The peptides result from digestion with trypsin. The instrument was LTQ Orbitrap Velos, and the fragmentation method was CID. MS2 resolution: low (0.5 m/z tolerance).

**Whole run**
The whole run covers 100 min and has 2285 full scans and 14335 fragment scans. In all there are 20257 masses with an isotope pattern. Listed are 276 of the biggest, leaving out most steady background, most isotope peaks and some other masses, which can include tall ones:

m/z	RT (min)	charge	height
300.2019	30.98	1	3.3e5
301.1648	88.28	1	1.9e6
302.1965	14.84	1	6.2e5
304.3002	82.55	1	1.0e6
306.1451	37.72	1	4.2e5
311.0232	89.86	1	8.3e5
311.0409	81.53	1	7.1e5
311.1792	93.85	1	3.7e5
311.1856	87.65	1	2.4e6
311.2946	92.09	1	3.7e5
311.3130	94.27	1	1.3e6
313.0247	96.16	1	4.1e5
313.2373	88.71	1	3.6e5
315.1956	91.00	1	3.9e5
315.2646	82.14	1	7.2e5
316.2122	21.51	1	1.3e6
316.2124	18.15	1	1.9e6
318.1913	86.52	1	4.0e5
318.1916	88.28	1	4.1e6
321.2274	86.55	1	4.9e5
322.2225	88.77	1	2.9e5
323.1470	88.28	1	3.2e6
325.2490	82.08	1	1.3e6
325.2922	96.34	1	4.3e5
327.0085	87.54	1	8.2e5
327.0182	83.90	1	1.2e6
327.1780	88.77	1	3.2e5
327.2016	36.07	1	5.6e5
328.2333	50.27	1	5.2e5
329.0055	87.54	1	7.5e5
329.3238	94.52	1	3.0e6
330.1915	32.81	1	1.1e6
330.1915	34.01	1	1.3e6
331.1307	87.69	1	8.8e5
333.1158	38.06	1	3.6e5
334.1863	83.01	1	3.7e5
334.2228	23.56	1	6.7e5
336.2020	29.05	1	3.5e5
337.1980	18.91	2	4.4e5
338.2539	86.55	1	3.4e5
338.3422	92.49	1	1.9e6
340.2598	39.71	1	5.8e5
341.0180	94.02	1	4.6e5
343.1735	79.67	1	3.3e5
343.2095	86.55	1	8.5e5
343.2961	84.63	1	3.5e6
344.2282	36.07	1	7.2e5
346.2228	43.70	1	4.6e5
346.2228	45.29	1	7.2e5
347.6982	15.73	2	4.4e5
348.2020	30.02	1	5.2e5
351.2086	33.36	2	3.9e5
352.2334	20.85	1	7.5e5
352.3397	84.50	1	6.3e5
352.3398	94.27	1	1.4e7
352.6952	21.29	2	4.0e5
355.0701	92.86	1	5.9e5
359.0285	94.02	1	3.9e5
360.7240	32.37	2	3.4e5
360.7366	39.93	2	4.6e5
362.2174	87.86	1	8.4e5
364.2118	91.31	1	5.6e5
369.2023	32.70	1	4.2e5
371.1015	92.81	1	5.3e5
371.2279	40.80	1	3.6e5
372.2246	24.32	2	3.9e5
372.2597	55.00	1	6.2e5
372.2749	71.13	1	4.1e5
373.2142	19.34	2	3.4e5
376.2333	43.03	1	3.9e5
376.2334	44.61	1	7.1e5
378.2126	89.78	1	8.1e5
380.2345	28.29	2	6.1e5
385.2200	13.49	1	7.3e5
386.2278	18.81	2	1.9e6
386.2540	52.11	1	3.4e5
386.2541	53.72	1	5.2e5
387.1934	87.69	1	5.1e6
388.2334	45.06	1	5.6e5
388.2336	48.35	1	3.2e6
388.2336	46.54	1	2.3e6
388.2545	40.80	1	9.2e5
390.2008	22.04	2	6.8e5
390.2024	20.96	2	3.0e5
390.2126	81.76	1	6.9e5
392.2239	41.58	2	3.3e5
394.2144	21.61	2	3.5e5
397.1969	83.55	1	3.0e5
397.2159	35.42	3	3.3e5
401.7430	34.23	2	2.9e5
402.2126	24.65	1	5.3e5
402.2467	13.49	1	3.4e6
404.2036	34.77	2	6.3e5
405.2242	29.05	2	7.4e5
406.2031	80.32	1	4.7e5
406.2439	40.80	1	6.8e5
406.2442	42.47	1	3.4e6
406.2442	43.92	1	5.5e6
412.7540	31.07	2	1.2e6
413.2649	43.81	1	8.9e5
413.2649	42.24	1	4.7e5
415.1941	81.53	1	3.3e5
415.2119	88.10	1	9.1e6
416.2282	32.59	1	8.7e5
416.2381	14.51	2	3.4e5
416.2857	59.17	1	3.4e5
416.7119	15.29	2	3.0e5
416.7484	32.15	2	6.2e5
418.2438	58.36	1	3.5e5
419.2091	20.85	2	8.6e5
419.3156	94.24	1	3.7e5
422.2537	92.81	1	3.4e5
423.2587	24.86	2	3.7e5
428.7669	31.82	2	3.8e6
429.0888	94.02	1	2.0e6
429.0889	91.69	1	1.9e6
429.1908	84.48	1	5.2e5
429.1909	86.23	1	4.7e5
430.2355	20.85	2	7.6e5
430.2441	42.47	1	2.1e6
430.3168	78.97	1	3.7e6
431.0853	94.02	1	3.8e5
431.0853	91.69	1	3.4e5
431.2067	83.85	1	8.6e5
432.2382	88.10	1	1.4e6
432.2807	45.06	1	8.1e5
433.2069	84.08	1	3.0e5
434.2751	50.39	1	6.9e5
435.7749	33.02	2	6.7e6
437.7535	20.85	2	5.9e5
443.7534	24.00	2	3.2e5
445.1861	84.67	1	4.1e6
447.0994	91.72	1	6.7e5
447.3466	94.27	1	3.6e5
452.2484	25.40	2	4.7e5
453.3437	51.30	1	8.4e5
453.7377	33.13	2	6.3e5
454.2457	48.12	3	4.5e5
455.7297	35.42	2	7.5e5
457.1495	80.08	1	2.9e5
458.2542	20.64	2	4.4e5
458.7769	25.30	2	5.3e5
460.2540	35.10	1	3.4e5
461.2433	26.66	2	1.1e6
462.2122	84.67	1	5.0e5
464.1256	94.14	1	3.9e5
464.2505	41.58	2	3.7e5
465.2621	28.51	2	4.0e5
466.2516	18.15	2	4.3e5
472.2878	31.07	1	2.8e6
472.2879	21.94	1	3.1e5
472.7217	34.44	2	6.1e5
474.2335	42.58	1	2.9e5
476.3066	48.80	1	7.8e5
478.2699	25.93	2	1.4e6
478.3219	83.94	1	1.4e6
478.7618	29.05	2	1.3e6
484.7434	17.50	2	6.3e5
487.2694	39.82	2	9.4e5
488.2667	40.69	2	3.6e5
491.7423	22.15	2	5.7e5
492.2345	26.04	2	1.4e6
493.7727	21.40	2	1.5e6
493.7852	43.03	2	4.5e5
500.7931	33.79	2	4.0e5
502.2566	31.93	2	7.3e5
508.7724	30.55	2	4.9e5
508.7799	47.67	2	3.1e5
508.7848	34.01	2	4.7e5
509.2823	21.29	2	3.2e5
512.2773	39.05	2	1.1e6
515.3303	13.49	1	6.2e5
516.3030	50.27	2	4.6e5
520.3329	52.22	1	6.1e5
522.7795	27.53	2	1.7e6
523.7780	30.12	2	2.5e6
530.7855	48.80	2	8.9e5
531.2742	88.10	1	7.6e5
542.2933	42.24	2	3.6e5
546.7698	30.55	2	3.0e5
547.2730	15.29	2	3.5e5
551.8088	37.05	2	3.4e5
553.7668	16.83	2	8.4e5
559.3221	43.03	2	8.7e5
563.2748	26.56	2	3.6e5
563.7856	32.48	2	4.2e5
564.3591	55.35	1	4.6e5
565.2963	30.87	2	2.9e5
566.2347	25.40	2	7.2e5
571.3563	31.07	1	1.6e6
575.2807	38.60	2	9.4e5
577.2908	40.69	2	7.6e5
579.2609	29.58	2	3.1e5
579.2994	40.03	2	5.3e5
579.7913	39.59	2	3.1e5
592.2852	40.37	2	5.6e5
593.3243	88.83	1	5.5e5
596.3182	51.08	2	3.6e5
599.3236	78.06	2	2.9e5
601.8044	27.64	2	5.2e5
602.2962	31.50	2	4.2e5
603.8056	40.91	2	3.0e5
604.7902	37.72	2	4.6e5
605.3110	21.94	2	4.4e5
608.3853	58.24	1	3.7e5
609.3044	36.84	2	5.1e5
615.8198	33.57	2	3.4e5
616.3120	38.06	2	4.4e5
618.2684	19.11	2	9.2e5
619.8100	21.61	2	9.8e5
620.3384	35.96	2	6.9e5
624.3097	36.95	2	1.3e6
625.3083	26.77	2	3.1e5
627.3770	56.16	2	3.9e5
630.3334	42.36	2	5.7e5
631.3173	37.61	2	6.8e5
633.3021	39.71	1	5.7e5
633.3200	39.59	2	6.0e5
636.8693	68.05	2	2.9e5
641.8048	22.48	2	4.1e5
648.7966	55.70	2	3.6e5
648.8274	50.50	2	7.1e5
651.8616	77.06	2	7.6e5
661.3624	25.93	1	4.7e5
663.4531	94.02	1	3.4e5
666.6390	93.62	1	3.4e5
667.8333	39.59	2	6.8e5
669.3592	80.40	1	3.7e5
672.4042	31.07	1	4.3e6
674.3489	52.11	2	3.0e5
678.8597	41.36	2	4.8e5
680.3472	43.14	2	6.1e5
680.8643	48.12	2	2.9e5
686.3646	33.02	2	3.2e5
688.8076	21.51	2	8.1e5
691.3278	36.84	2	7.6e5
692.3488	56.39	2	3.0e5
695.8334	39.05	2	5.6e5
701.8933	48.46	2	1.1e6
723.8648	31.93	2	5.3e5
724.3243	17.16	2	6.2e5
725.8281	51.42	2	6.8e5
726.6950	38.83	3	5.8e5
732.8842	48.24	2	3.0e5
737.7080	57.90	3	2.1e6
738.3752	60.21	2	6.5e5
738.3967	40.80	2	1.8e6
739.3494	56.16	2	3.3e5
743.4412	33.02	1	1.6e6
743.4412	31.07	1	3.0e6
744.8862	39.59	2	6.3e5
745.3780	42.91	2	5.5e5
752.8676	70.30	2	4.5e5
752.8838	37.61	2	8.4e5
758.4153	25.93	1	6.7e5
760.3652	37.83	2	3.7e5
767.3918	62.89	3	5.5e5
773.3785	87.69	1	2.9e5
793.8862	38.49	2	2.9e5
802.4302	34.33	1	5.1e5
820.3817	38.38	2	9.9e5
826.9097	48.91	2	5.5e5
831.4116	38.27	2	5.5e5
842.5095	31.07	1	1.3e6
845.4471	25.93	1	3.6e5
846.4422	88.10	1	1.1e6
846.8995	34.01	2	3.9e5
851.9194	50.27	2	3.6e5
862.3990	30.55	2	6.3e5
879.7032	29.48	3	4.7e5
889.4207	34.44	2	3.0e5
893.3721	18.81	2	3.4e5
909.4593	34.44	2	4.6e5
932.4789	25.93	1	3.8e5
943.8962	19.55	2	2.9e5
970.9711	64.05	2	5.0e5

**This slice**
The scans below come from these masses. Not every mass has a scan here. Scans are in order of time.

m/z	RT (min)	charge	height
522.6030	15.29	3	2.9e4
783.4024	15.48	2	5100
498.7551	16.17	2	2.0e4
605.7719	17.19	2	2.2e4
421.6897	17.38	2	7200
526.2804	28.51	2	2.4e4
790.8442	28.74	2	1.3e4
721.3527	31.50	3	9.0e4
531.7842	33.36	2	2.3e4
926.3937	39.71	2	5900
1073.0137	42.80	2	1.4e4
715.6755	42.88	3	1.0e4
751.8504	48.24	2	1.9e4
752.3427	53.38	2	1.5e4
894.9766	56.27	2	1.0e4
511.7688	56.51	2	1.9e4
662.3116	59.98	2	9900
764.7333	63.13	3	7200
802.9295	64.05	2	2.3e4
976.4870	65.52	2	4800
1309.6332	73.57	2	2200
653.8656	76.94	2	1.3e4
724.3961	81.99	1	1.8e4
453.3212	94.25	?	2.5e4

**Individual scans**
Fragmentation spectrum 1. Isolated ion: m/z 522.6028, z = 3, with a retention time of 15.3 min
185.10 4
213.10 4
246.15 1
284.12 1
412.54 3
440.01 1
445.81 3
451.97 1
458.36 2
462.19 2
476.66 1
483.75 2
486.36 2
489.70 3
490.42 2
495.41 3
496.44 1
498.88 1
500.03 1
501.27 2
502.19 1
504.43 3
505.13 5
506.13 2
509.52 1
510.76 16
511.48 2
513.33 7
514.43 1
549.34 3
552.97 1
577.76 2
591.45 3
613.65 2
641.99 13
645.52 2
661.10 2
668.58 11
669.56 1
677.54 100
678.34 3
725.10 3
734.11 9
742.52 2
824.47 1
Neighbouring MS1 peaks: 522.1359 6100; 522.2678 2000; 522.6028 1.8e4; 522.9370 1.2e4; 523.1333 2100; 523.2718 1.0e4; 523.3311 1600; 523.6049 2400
Sequence: KVLATTQM[Oxidation]QSTDAR
P(correct): 0.99
Annotation:
ion	m/z
y6	677.54
b5	513.33
b4	412.54
b5-H2O	495.41
y5	549.34
y11++	613.65
y10++	577.76
b5 isotope	514.43
b5-H2O isotope	496.44

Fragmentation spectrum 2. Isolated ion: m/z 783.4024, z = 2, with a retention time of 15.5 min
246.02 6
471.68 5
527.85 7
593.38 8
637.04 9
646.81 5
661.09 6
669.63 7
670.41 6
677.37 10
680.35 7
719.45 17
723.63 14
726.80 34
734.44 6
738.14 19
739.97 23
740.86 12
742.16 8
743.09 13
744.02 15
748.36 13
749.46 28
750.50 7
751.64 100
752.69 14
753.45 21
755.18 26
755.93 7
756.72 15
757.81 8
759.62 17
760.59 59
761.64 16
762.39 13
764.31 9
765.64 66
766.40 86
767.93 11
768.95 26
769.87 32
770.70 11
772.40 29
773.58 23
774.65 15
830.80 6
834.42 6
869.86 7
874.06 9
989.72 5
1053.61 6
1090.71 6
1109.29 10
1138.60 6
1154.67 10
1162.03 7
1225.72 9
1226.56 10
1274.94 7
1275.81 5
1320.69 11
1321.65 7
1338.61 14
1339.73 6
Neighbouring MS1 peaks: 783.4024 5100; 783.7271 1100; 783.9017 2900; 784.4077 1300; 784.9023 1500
Sequence: KVLATTQM[Oxidation]QSTDAR
P(correct): 0.90
Annotation:
ion	m/z
y13++	719.45
y12	1338.61
b12	1320.69
y6	677.37
y10	1154.67
y11	1225.72
y2	246.02
y12 isotope	1339.73
y9	1053.61

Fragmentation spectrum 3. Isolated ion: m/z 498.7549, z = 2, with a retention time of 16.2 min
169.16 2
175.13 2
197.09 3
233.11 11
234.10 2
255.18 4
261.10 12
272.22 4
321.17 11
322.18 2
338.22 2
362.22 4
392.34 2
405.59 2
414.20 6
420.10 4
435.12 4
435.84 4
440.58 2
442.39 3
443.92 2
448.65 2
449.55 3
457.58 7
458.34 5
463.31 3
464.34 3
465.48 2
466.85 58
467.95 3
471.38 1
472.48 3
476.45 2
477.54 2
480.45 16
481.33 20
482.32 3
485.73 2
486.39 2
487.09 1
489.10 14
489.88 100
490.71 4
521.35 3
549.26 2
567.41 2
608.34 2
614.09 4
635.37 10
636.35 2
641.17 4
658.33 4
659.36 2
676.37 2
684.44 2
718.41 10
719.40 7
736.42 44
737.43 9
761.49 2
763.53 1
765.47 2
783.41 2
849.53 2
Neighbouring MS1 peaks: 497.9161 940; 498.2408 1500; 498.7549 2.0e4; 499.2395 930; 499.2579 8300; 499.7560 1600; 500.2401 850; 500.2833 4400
Sequence: M[Oxidation]LTNTVSSK
P(correct): 0.99
Annotation:
ion	m/z
prec-H2O++	489.88
y7	736.42
b2	261.10
y3	321.17
a2	233.11
y6	635.37
y7-H2O	718.41
y7 isotope	737.43
b3	362.22
b6-H2O	658.33
y5	521.35
b6	676.37
y8	849.53
y6 isotope	636.35

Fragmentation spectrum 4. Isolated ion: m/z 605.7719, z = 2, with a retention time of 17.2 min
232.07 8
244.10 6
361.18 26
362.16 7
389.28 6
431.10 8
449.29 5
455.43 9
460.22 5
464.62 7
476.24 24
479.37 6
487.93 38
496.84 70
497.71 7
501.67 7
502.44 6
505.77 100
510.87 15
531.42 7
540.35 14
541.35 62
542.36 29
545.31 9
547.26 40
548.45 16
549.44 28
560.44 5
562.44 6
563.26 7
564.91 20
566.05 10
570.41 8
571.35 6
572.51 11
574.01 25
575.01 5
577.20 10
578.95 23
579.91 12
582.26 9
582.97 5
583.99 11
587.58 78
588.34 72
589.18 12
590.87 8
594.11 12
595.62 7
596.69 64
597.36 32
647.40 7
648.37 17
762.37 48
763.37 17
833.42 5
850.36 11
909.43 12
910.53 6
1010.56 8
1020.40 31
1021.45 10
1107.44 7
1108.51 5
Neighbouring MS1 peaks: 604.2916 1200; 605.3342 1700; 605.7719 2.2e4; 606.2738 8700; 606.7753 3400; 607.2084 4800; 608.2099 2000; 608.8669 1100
Sequence: LSTM[Oxidation]NTADEGR
P(correct): 0.99
Annotation:
ion	m/z
y9++	505.77
y9-H2O++	496.84
prec-H2O++	596.69
y7	762.37
y5	547.26
y10++	549.44
y3	361.18
y4	476.24
y6	648.37
y7 isotope	763.37
y5 isotope	548.45
y10-H2O++	540.35
y8	909.43
b8	850.36
b5-H2O	545.31
y8++	455.43
y9	1010.56
y2	232.07
y3 isotope	362.16
b6-NH3	647.40
b5	563.26
y8 isotope	910.53
b8-NH3	833.42
b4	449.29

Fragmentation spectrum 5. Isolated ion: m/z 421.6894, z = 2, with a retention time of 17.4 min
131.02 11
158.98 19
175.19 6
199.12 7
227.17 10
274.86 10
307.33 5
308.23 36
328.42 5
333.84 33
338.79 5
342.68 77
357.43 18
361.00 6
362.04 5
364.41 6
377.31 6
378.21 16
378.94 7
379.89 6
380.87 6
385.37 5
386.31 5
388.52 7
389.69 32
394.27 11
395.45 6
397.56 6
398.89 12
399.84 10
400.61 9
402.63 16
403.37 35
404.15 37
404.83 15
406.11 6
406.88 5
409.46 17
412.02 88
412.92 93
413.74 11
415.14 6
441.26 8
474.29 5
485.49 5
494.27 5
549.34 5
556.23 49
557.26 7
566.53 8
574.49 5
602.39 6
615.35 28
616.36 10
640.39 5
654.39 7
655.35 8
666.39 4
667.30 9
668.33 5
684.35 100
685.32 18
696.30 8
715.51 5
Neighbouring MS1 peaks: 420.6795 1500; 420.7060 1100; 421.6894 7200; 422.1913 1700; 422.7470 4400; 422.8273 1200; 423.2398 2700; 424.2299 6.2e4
Sequence: SAQDFM[Oxidation]K
P(correct): 0.99
Annotation:
ion	m/z
y5	684.35
prec-H2O++	412.92
y5++	342.68
y4	556.23
b2	158.98
y5 isotope	685.32
y6++	378.21
a2	131.02
y5-NH3	667.30
y3	441.26
b6	696.30
y4 isotope	557.26
b5	549.34
y5-H2O	666.39

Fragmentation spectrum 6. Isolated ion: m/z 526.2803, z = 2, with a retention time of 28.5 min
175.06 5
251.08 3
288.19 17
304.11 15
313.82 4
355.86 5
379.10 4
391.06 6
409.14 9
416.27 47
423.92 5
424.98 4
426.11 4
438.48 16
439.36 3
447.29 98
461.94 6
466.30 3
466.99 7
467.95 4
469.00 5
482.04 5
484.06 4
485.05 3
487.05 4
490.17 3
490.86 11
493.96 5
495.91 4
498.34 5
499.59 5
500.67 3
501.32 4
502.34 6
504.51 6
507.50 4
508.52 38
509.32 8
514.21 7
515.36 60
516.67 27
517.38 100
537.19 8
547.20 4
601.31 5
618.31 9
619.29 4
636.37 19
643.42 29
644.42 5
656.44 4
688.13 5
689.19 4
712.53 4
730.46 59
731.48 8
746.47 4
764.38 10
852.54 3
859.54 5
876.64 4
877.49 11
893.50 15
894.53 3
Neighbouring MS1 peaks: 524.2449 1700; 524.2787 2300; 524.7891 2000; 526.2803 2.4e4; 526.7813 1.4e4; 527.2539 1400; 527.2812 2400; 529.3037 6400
Sequence: ASYSQVQLR
P(correct): 0.99
Annotation:
ion	m/z
prec-H2O++	517.38
y7++	447.29
y4	515.36
y6	730.46
y3	416.27
y5	643.42
b6	636.37
y2	288.19
y7-H2O++	438.48
y7	893.50
b3-H2O	304.11
y8++	490.86
b8	877.49
b7	764.38
b4	409.14
b6-H2O	618.31
b5	537.19
y6 isotope	731.48
b8-H2O	859.54
y1	175.06
y4-NH3	498.34
y5 isotope	644.42
b7-H2O	746.47
y6-H2O	712.53
y7 isotope	894.53

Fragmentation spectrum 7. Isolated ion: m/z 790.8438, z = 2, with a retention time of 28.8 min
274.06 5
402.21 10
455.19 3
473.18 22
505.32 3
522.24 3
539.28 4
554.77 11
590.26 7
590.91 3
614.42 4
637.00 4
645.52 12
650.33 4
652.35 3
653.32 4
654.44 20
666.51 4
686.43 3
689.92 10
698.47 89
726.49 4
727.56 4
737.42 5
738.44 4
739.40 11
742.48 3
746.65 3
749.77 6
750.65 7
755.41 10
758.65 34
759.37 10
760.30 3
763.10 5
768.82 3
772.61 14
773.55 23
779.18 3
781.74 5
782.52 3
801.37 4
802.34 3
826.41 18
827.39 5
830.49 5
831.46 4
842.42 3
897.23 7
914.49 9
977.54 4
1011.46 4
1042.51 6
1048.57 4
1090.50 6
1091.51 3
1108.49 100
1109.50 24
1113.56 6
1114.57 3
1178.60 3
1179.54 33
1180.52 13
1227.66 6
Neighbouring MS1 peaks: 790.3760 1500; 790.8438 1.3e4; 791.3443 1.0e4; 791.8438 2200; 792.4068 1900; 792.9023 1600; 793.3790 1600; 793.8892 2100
Sequence: SWQAPNASSM[Oxidation]DGGTR
P(correct): 0.99
Annotation:
ion	m/z
y11	1108.49
y12	1179.54
y11 isotope	1109.50
b4	473.18
y13++	654.44
y8	826.41
y12 isotope	1180.52
y13-H2O++	645.52
y7	739.40
y11++	554.77
b7	755.41
b3	402.21
y12++	590.26
y11-H2O	1090.50
y8 isotope	827.39
b2	274.06
b7-H2O	737.42
y10	1011.46
b4-H2O	455.19
y6	652.35
b8	842.42
y5	505.32

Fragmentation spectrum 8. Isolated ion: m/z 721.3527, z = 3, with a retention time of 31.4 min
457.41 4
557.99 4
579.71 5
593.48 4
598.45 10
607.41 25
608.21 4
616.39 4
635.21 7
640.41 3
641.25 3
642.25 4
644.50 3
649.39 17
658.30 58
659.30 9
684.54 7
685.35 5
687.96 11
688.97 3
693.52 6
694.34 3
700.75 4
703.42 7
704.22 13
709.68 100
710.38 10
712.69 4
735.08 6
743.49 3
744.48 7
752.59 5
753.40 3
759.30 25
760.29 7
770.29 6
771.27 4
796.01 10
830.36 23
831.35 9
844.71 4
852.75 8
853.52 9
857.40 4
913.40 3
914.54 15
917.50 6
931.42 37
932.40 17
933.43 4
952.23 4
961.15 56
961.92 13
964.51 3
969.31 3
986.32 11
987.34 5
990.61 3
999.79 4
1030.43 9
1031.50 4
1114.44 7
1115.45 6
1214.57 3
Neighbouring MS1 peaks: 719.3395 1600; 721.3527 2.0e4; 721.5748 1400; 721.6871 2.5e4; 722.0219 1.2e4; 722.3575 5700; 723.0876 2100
Sequence: QLSENSESEKVTATPEDVAK
P(correct): 0.99
Annotation:
ion	m/z
y6	658.30
y18++	961.15
y9	931.42
b11-H2O++	607.41
y7	759.30
y8	830.36
y9 isotope	932.40
b17-H2O++	914.54
y13++	687.96
b9-H2O	986.32
y15++	796.01
y8 isotope	831.35
y10	1030.43
b10-H2O	1114.44
y17++	917.50
b7-H2O	770.29
y10 isotope	1031.50
b11++	616.39
b6-NH3	642.25
y9-H2O	913.40

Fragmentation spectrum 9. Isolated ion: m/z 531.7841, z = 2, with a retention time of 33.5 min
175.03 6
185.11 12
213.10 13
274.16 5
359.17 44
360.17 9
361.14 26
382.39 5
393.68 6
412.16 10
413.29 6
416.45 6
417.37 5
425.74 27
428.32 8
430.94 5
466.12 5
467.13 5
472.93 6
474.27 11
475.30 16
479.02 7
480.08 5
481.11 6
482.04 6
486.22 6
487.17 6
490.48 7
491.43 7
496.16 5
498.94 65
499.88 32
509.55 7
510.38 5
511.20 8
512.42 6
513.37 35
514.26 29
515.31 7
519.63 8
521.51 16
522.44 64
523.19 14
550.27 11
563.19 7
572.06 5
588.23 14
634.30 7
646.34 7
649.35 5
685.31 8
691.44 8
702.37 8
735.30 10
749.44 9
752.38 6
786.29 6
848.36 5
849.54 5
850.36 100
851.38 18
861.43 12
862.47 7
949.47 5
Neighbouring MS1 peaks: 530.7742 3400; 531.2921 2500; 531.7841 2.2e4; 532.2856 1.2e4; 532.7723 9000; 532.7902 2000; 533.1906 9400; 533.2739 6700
Sequence: LVDM[Oxidation]NLSVR
P(correct): 0.99
Annotation:
ion	m/z
y7	850.36
prec-H2O++	522.44
y6-H2O++	359.17
y7++	425.74
y3	361.14
y7 isotope	851.38
y8++ or b4	475.30
y5	588.23
b2	213.10
a2	185.11
y4	474.27
y6	735.30
b6	702.37
b6-NH3	685.31
y1	175.03
y8	949.47
y2	274.16

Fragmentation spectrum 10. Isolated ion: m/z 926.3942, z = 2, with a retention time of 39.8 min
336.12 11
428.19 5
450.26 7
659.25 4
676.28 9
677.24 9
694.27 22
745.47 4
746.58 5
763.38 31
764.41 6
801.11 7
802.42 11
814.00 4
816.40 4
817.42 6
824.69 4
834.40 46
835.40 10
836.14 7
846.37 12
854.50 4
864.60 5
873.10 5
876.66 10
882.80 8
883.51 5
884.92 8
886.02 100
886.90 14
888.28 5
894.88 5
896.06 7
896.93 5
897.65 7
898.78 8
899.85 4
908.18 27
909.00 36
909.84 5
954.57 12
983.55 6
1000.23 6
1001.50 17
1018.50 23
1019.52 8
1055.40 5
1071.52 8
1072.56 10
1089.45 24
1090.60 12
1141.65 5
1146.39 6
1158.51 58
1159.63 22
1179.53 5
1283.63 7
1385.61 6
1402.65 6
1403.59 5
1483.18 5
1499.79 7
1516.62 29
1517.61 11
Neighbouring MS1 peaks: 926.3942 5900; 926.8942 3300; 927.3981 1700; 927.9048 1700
Sequence: TEM[Oxidation]DSNPNLAGQQNPGY
P(correct): 0.90
Annotation:
ion	m/z
y11	1158.51
y8	834.40
y7	763.38
b14	1516.62
b10	1089.45
b9	1018.50
b6	694.27
y11 isotope	1159.63
b9-NH3	1001.50
b10 isotope	1090.60
y3	336.12
b14 isotope	1517.61
b10-NH3	1072.56
y8 isotope	835.40
b6-H2O	676.28
b10-H2O	1071.52
b9 isotope	1019.52
y4	450.26
y7 isotope	764.41
b13	1402.65
b13-NH3	1385.61
b11	1146.39
y8-NH3	817.42
b13 isotope	1403.59
b8-NH3	888.28
y8-H2O	816.40

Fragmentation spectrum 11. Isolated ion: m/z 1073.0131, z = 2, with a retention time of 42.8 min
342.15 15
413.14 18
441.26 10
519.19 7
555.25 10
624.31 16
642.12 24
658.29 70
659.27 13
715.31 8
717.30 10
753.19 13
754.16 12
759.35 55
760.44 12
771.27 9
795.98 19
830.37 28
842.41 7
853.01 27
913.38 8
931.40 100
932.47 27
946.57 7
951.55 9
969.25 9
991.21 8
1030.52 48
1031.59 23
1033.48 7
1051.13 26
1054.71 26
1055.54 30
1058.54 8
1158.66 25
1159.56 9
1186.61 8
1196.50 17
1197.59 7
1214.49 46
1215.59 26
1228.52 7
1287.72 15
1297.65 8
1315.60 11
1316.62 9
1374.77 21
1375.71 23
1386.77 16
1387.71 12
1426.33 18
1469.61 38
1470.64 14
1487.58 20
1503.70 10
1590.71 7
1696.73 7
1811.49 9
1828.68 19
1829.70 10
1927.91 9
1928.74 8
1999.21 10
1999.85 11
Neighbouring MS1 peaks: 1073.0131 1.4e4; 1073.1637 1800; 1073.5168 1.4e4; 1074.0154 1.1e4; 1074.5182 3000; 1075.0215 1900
Against scan 8, the neutral mass is about 17.02 Da lighter. Shared peaks include scan 8's y6, y7, y8, y9, y10 and y15++.
Sequence: [Gln->pyro-Glu]-QLSENSESEKVTATPEDVAK
P(correct): 0.99
Annotation:
ion	m/z
y9	931.40
y6	658.29
y7	759.35
y10	1030.52
b11	1214.49
b14-H2O	1469.61
y8	830.37
y16++	853.01
y9 isotope	932.47
b11 isotope	1215.59
y11	1158.66
b6	642.12
y10 isotope	1031.59
y13 isotope	1375.71
y13	1374.77
b14	1487.58
b17	1828.68
y15++	795.98
a4	413.14
b11-H2O	1196.50
b6-H2O	624.31
y12	1287.72
b7-H2O	753.19
y6 isotope	659.27
y7 isotope	760.44
b12	1315.60
b17 isotope	1829.70
b4	441.26
b5	555.25
y14	1503.70
b12 isotope	1316.62
b7	771.27
y11 isotope	1159.56
b18	1927.91
b9-H2O	969.25
y9-H2O	913.38
a11	1186.61
b12-H2O	1297.65
b18 isotope	1928.74
y15	1590.71
b16-NH3	1696.73

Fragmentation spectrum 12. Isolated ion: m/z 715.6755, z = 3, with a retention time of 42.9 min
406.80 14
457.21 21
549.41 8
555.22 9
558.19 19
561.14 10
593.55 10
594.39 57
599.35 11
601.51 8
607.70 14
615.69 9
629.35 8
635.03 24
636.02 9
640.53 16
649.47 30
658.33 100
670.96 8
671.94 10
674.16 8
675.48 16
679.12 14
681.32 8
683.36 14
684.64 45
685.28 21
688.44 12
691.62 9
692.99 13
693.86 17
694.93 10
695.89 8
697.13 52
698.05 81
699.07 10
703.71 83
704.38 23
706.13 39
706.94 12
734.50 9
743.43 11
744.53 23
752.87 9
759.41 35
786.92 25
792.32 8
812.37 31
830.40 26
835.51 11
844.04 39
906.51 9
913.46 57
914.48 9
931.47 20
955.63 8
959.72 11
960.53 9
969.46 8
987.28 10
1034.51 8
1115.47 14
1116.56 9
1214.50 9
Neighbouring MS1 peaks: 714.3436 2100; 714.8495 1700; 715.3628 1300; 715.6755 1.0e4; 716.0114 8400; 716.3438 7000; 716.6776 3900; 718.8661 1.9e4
Same neutral mass as scan 11, at another charge and at about the same time. Shared peaks include scan 11's b5, b11, y6, y7, y8 and y9.
Sequence: [Gln->pyro-Glu]-QLSENSESEKVTATPEDVAK
P(correct): 0.99
Annotation:
ion	m/z
y6	658.33
y7	759.41
b12-H2O++	649.47
y8	830.40
b14++	744.53
y9	931.47
b10++	558.19
b13++	693.86
b10	1115.47
b11++	607.70
b9	987.28
y5	561.14
b10 isotope	1116.56
b11	1214.50
b5	555.22
y14++	752.87
b10-H2O++	549.41
b18-H2O++	955.63
b9-H2O	969.46

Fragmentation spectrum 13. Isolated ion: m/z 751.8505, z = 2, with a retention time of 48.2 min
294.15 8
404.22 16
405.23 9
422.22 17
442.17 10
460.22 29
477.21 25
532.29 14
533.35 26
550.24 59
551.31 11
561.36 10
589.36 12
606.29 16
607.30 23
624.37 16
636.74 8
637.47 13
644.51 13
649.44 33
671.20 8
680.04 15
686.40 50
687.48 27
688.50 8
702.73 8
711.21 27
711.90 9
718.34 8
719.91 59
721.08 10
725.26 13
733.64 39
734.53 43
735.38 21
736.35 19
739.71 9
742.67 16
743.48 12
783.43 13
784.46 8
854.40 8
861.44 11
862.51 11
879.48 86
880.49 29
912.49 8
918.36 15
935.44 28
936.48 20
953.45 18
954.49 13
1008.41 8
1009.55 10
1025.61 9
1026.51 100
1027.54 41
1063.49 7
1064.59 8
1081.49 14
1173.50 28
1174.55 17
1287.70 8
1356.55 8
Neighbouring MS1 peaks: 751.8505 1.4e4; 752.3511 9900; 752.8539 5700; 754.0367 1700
Sequence: SGANFFETVQQM[Oxidation]K
P(correct): 0.99
Annotation:
ion	m/z
y8	1026.51
y7	879.48
y4	550.24
y8 isotope	1027.54
y5	649.44
y7 isotope	880.49
b5-NH3	460.22
b9-H2O	935.44
y9	1173.50
b5	477.21
b6-NH3	607.30
b9-H2O isotope	936.48
b9	953.45
y9 isotope	1174.55
y3	422.22
b6	624.37
y3-H2O	404.22
b6-H2O	606.29
y11++	680.04
y4-H2O	532.29
b10	1081.49
y10++	644.51
b9 isotope	954.49
y7-H2O	861.44
y4 isotope	551.31
y10	1287.70
b12	1356.55
y2	294.15
b8	854.40
y8-H2O	1008.41
b10-NH3	1064.59
b10-H2O	1063.49

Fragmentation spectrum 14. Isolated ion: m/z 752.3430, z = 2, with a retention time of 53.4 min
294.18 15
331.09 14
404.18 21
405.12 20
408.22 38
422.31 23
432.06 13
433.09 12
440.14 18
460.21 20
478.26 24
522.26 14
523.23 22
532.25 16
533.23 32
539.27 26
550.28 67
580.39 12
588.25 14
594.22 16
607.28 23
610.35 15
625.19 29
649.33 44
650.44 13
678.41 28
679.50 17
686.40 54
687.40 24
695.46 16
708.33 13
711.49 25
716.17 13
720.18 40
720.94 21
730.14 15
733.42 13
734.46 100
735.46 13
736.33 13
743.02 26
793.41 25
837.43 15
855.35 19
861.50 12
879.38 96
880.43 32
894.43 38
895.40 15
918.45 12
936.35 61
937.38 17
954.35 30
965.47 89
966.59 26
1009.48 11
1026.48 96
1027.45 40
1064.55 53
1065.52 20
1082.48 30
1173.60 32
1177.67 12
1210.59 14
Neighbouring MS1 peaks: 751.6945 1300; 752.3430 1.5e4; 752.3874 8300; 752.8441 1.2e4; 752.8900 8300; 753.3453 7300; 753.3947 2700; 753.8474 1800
Relative to scan 13, this peptide measures about 0.98 Da heavier. Shared peaks include scan 13's y2, y3, y4, y5, y7, y8 and y9.
Sequence: SGAN[Deamidated]FFETVQQM[Oxidation]K
P(correct): 0.90
Annotation:
ion	m/z
y7	879.38
y8	1026.48
y4	550.28
y5	649.33
y8 isotope	1027.45
y9	1173.60
y4-NH3	533.23
y7 isotope	880.43
b9	954.35
b10	1082.48
b6	625.19
b5	478.26
b6-H2O	607.28
y3	422.31
y3-H2O	404.18
b5-H2O	460.21
b8	855.35
y4-H2O	532.25
y2	294.18
b11	1210.59
b4	331.09
b7-H2O	736.33
y5 isotope	650.44
y8-NH3	1009.48

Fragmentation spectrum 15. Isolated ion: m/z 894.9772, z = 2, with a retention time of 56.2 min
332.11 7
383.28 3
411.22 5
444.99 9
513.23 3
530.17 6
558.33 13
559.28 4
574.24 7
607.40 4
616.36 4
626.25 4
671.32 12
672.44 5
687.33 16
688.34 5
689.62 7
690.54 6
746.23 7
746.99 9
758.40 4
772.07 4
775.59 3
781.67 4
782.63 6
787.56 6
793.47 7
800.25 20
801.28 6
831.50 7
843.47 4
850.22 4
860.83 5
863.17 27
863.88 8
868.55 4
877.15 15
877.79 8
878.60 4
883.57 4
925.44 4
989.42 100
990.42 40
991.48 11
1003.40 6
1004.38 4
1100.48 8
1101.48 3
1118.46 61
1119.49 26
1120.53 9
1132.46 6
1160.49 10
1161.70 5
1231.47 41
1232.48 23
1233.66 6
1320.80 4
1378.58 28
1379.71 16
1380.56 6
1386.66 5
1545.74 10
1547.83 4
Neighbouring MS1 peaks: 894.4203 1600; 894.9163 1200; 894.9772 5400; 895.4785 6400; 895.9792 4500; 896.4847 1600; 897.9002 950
Sequence: LIAIM[Oxidation]IEPVM[Oxidation]TETAPK
P(correct): 0.99
Annotation:
ion	m/z
y9	989.42
y10	1118.46
y11	1231.47
y9 isotope	990.42
y12	1378.58
y10 isotope	1119.49
y11 isotope	1232.48
b7	800.25
y12 isotope	1379.71
b5	558.33
b6	671.32
b14	1545.74
y10-H2O	1100.48
a5	530.17
b7 isotope	801.28
b4	411.22
b6 isotope	672.44
b5 isotope	559.28
y11++	616.36
a4	383.28

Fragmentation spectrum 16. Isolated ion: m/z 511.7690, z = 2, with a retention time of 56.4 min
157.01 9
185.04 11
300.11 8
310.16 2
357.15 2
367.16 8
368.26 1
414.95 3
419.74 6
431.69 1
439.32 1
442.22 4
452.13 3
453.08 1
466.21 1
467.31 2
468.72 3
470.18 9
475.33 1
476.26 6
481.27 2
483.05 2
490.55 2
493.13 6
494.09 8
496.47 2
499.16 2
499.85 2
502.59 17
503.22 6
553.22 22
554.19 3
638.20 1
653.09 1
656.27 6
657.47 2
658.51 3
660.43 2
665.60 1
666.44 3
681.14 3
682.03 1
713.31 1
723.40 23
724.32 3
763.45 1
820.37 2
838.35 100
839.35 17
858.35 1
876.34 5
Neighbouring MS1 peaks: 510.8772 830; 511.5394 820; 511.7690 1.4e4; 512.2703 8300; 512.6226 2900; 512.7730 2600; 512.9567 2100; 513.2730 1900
Sequence: ALDGIWGYK
P(correct): 0.99
Annotation:
ion	m/z
y7	838.35
y6	723.40
y4	553.22
y7 isotope	839.35
prec-H2O++	502.59
b2	185.04
b5	470.18
a2	157.01
y3	367.16
b3	300.11
y8++	476.26
b6	656.27
y7++	419.74
b8	876.34
a5	442.22
y5	666.44
y6 isotope	724.32
y4 isotope	554.19
b5-H2O	452.13
b6 isotope	657.47
y3 isotope	368.26

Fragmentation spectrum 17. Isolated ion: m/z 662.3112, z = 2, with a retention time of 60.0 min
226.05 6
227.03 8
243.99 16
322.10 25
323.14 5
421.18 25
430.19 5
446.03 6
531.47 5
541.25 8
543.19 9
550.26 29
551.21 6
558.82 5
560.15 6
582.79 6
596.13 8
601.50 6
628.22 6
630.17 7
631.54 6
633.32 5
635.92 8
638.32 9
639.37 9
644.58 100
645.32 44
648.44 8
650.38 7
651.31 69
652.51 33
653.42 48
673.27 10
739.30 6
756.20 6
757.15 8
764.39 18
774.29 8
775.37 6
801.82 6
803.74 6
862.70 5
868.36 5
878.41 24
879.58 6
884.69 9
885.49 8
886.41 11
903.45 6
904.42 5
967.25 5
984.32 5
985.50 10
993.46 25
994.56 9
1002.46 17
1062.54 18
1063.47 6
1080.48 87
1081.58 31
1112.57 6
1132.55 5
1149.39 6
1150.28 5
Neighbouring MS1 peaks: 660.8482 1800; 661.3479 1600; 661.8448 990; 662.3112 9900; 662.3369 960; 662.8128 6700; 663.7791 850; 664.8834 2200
Sequence: DQSDNLTEVFR
P(correct): 0.99
Annotation:
ion	m/z
y9	1080.48
y5	651.31
prec-H2O++	653.42
y9 isotope	1081.58
y4	550.26
y2	322.10
y8	993.46
y3	421.18
y7	878.41
y9-H2O	1062.54
y6	764.39
b9	1002.46
b2	243.99
b6	673.27
y8 isotope	994.56
b5-NH3	543.19
b7	774.29
b2-NH3	227.03
b10	1149.39
b2-H2O	226.05
b5	560.15
y7 isotope	879.58
b8	903.45
b4	446.03
b7-H2O	756.20
y4 isotope	551.21
b9-H2O	984.32
b10 isotope	1150.28
y5-H2O	633.32
b10-NH3	1132.55

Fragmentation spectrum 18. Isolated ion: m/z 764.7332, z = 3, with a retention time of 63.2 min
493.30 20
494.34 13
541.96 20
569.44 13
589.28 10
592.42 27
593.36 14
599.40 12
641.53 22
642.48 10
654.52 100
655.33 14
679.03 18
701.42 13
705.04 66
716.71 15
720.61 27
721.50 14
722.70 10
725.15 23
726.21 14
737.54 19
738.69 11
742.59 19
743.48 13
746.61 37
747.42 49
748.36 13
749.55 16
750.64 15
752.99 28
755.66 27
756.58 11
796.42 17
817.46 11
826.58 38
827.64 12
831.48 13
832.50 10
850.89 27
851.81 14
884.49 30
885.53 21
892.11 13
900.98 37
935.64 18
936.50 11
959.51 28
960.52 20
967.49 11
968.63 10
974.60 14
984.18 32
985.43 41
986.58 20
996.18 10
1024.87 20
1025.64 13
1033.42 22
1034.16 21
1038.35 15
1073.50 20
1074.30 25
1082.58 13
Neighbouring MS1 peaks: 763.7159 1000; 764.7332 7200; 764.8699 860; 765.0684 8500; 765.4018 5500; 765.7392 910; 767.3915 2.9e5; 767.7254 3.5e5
Sequence: LIVTDVNETPQFSQQVFQAK
P(correct): 0.99
Annotation:
ion	m/z
y11++	654.52
y12++	705.04
b9	985.43
y14++	826.58
y17++	984.18
b8	884.49
y5	592.42
y6	720.61
b7	755.66
b6	641.53
b8 isotope	885.53
b9 isotope	986.58
b10++ or y9++	541.96
y4	493.30
b7-H2O	737.54
y8	935.64
b18++	1038.35
y5 isotope	593.36
y6 isotope	721.50
y9 or b10	1082.58
b7-H2O isotope	738.69
b7 isotope	756.58
y8 isotope	936.50
b6 isotope	642.48

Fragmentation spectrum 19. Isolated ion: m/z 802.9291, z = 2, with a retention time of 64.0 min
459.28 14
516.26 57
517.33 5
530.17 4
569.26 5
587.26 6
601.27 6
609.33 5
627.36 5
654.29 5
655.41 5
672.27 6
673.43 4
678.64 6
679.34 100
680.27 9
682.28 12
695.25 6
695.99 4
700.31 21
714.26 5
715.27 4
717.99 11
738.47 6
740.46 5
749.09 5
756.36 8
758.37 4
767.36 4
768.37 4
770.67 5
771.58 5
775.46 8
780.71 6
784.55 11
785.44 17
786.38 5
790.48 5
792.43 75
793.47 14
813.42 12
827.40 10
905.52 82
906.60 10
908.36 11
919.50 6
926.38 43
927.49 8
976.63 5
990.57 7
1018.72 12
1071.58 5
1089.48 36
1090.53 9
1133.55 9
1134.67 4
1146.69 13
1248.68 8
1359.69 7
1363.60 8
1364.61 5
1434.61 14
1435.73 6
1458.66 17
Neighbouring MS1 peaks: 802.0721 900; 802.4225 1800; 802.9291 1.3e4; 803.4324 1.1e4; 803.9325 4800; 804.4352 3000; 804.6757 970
Sequence: AVADDDILLYGNVVK
P(correct): 0.99
Annotation:
ion	m/z
y6	679.34
y8	905.52
y7	792.43
y5	516.26
b9	926.38
b10	1089.48
b7	700.31
a8	785.44
b14	1458.66
y4	459.28
y7 isotope	793.47
y13	1434.61
b11	1146.69
y9	1018.72
b7-H2O or y12++	682.28
b8	813.42
y13++	717.99
b9-H2O	908.36
y8 isotope	906.60
y6 isotope	680.27
y10	1133.55
b10 isotope	1090.53
y12	1363.60
y11	1248.68
b9 isotope	927.49
y7-NH3	775.46
b13	1359.69
a7	672.27
b6	587.26
y13 isotope	1435.73
b6-H2O	569.26
y12 isotope	1364.61
b10-H2O	1071.58
y5 isotope	517.33
y10 isotope	1134.67
y14++	767.36

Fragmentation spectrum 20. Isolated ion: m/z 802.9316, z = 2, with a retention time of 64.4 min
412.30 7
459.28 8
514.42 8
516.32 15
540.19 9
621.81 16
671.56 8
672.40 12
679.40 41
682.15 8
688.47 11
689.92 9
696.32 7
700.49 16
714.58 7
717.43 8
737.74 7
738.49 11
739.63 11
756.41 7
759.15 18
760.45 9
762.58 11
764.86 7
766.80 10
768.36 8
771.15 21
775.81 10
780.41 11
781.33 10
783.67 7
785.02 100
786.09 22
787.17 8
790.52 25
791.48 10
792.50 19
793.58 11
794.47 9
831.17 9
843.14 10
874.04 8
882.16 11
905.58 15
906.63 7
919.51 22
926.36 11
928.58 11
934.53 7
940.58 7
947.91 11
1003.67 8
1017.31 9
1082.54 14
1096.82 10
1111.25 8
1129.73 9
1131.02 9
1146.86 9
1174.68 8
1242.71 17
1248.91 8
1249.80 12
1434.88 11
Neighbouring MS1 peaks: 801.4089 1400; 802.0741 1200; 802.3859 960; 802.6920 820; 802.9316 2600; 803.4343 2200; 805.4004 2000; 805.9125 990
The same precursor as scan 19 and at about the same time. Shared peaks include that scan's b7, y4, y5, y6, y7, y8, y11 and y13.
Sequence: AVADDDILLYGNVVK
P(correct): 0.99
Annotation:
ion	m/z
y6	679.40
y7	792.50
b12-H2O	1242.71
b7	700.49
y5	516.32
y8	905.58
a7	672.40
y7 isotope	793.58
y13	1434.88
y4	459.28
y11	1248.91
y8 isotope	906.63

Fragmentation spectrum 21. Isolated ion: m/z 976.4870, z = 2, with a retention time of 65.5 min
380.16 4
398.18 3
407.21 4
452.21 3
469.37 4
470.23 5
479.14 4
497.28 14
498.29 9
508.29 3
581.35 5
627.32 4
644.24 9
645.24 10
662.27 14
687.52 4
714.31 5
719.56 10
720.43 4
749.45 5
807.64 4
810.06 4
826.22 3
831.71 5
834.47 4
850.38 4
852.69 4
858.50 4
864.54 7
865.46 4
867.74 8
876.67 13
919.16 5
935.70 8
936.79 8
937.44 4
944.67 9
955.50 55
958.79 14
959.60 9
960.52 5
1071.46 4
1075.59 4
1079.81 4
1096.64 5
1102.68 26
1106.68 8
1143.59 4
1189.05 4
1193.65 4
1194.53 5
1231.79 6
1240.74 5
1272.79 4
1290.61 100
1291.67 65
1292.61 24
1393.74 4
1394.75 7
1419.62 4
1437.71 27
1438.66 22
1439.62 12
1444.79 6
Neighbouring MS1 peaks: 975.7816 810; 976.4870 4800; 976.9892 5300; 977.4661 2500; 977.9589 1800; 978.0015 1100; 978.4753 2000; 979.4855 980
Sequence: EATNVM[Oxidation]PSEIDQITFLK
P(correct): 0.99
Annotation:
ion	m/z
y11	1290.61
y11 isotope	1291.67
y12	1437.71
y12 isotope	1438.66
b5-H2O	497.28
b6	662.27
y15++	876.67
b6-NH3	645.24
y12++	719.56
b6-H2O	644.24
y15-H2O++	867.74
y9	1106.68
y7	864.54
b13	1444.79
y6	749.45
y3	407.21
y7 isotope	865.46
b10-NH3	1071.46
y11-H2O	1272.79
y10	1193.65
y4	508.29
b4-H2O	398.18

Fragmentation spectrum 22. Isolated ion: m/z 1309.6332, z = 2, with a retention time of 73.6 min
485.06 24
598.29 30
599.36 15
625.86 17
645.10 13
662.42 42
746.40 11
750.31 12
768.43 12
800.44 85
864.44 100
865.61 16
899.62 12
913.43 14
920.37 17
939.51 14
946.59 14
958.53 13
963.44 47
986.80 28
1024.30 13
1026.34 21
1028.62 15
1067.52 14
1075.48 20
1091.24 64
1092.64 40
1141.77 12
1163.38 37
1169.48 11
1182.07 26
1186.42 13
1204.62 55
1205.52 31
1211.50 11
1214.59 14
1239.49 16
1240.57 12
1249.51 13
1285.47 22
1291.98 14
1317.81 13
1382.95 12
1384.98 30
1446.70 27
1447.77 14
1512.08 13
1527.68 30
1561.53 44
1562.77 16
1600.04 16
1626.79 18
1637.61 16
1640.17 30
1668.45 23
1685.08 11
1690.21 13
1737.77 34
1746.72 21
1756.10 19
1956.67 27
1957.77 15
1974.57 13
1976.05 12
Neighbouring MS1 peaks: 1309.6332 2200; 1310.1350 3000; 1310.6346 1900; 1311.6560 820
Sequence: IESQEGIDNADEILQVSDGLM[Oxidation]VAR
P(correct): 0.90
Annotation:
ion	m/z
y8	864.44
y10	1091.24
y11	1204.62
y9	963.44
y14	1561.53
y6	662.42
b16-NH3	1737.77
y11 isotope	1205.52
b14	1527.68
b18	1956.67
y13	1446.70
y16	1746.72
y8 isotope	865.61
b15-H2O	1637.61
b18 isotope	1957.77
y13 isotope	1447.77
y12	1317.81
a9	958.53

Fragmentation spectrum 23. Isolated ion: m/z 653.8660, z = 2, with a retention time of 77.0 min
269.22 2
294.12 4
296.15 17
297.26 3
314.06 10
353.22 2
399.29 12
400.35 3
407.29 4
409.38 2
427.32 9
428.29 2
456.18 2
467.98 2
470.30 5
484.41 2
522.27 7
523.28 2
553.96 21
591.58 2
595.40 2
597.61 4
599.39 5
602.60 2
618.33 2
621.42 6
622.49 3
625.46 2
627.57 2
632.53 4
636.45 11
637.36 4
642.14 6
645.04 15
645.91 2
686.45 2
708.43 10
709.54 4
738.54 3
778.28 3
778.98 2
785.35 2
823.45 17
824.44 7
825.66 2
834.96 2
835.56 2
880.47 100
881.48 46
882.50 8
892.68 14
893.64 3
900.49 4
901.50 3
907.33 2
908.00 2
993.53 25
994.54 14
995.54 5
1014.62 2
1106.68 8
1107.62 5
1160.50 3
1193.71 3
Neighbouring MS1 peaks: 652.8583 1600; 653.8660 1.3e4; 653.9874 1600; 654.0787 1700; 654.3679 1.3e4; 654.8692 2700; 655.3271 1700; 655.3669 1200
Sequence: LSLLGDSVDIFK
P(correct): 0.99
Annotation:
ion	m/z
y8	880.47
y8 isotope	881.48
y9	993.53
y10++	553.96
y7	823.45
b3-H2O	296.15
prec-H2O++	645.04
y9 isotope	994.54
a4	399.29
y6	708.43
b3	314.06
b4	427.32
y10	1106.68
y7 isotope	824.44
y4	522.27
y5	621.42
b6	599.39
y10 isotope	1107.62
y2	294.12
y3	407.29
b9	900.49
y6 isotope	709.54
b11	1160.50
b9 isotope	901.50
y5 isotope	622.49
y11	1193.71
b4 isotope	428.29
y4 isotope	523.28
b4-H2O	409.38
b7	686.45
b8	785.35
b5	484.41

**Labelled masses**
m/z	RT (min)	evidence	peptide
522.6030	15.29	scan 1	KVLATTQM[Oxidation]QSTDAR
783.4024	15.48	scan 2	KVLATTQM[Oxidation]QSTDAR
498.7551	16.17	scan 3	M[Oxidation]LTNTVSSK
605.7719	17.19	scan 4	LSTM[Oxidation]NTADEGR
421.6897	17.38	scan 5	SAQDFM[Oxidation]K
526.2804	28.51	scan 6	ASYSQVQLR
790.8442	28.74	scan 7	SWQAPNASSM[Oxidation]DGGTR
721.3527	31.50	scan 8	QLSENSESEKVTATPEDVAK
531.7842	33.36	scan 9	LVDM[Oxidation]NLSVR
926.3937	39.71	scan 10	TEM[Oxidation]DSNPNLAGQQNPGY
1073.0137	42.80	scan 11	[Gln->pyro-Glu]-QLSENSESEKVTATPEDVAK
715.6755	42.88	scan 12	[Gln->pyro-Glu]-QLSENSESEKVTATPEDVAK
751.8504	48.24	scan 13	SGANFFETVQQM[Oxidation]K
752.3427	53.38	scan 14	SGAN[Deamidated]FFETVQQM[Oxidation]K
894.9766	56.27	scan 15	LIAIM[Oxidation]IEPVM[Oxidation]TETAPK
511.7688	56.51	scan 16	ALDGIWGYK
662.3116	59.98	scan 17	DQSDNLTEVFR
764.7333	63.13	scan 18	LIVTDVNETPQFSQQVFQAK
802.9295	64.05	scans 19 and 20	AVADDDILLYGNVVK
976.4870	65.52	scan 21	EATNVM[Oxidation]PSEIDQITFLK
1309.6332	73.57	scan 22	IESQEGIDNADEILQVSDGLM[Oxidation]VAR
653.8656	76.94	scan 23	LSLLGDSVDIFK
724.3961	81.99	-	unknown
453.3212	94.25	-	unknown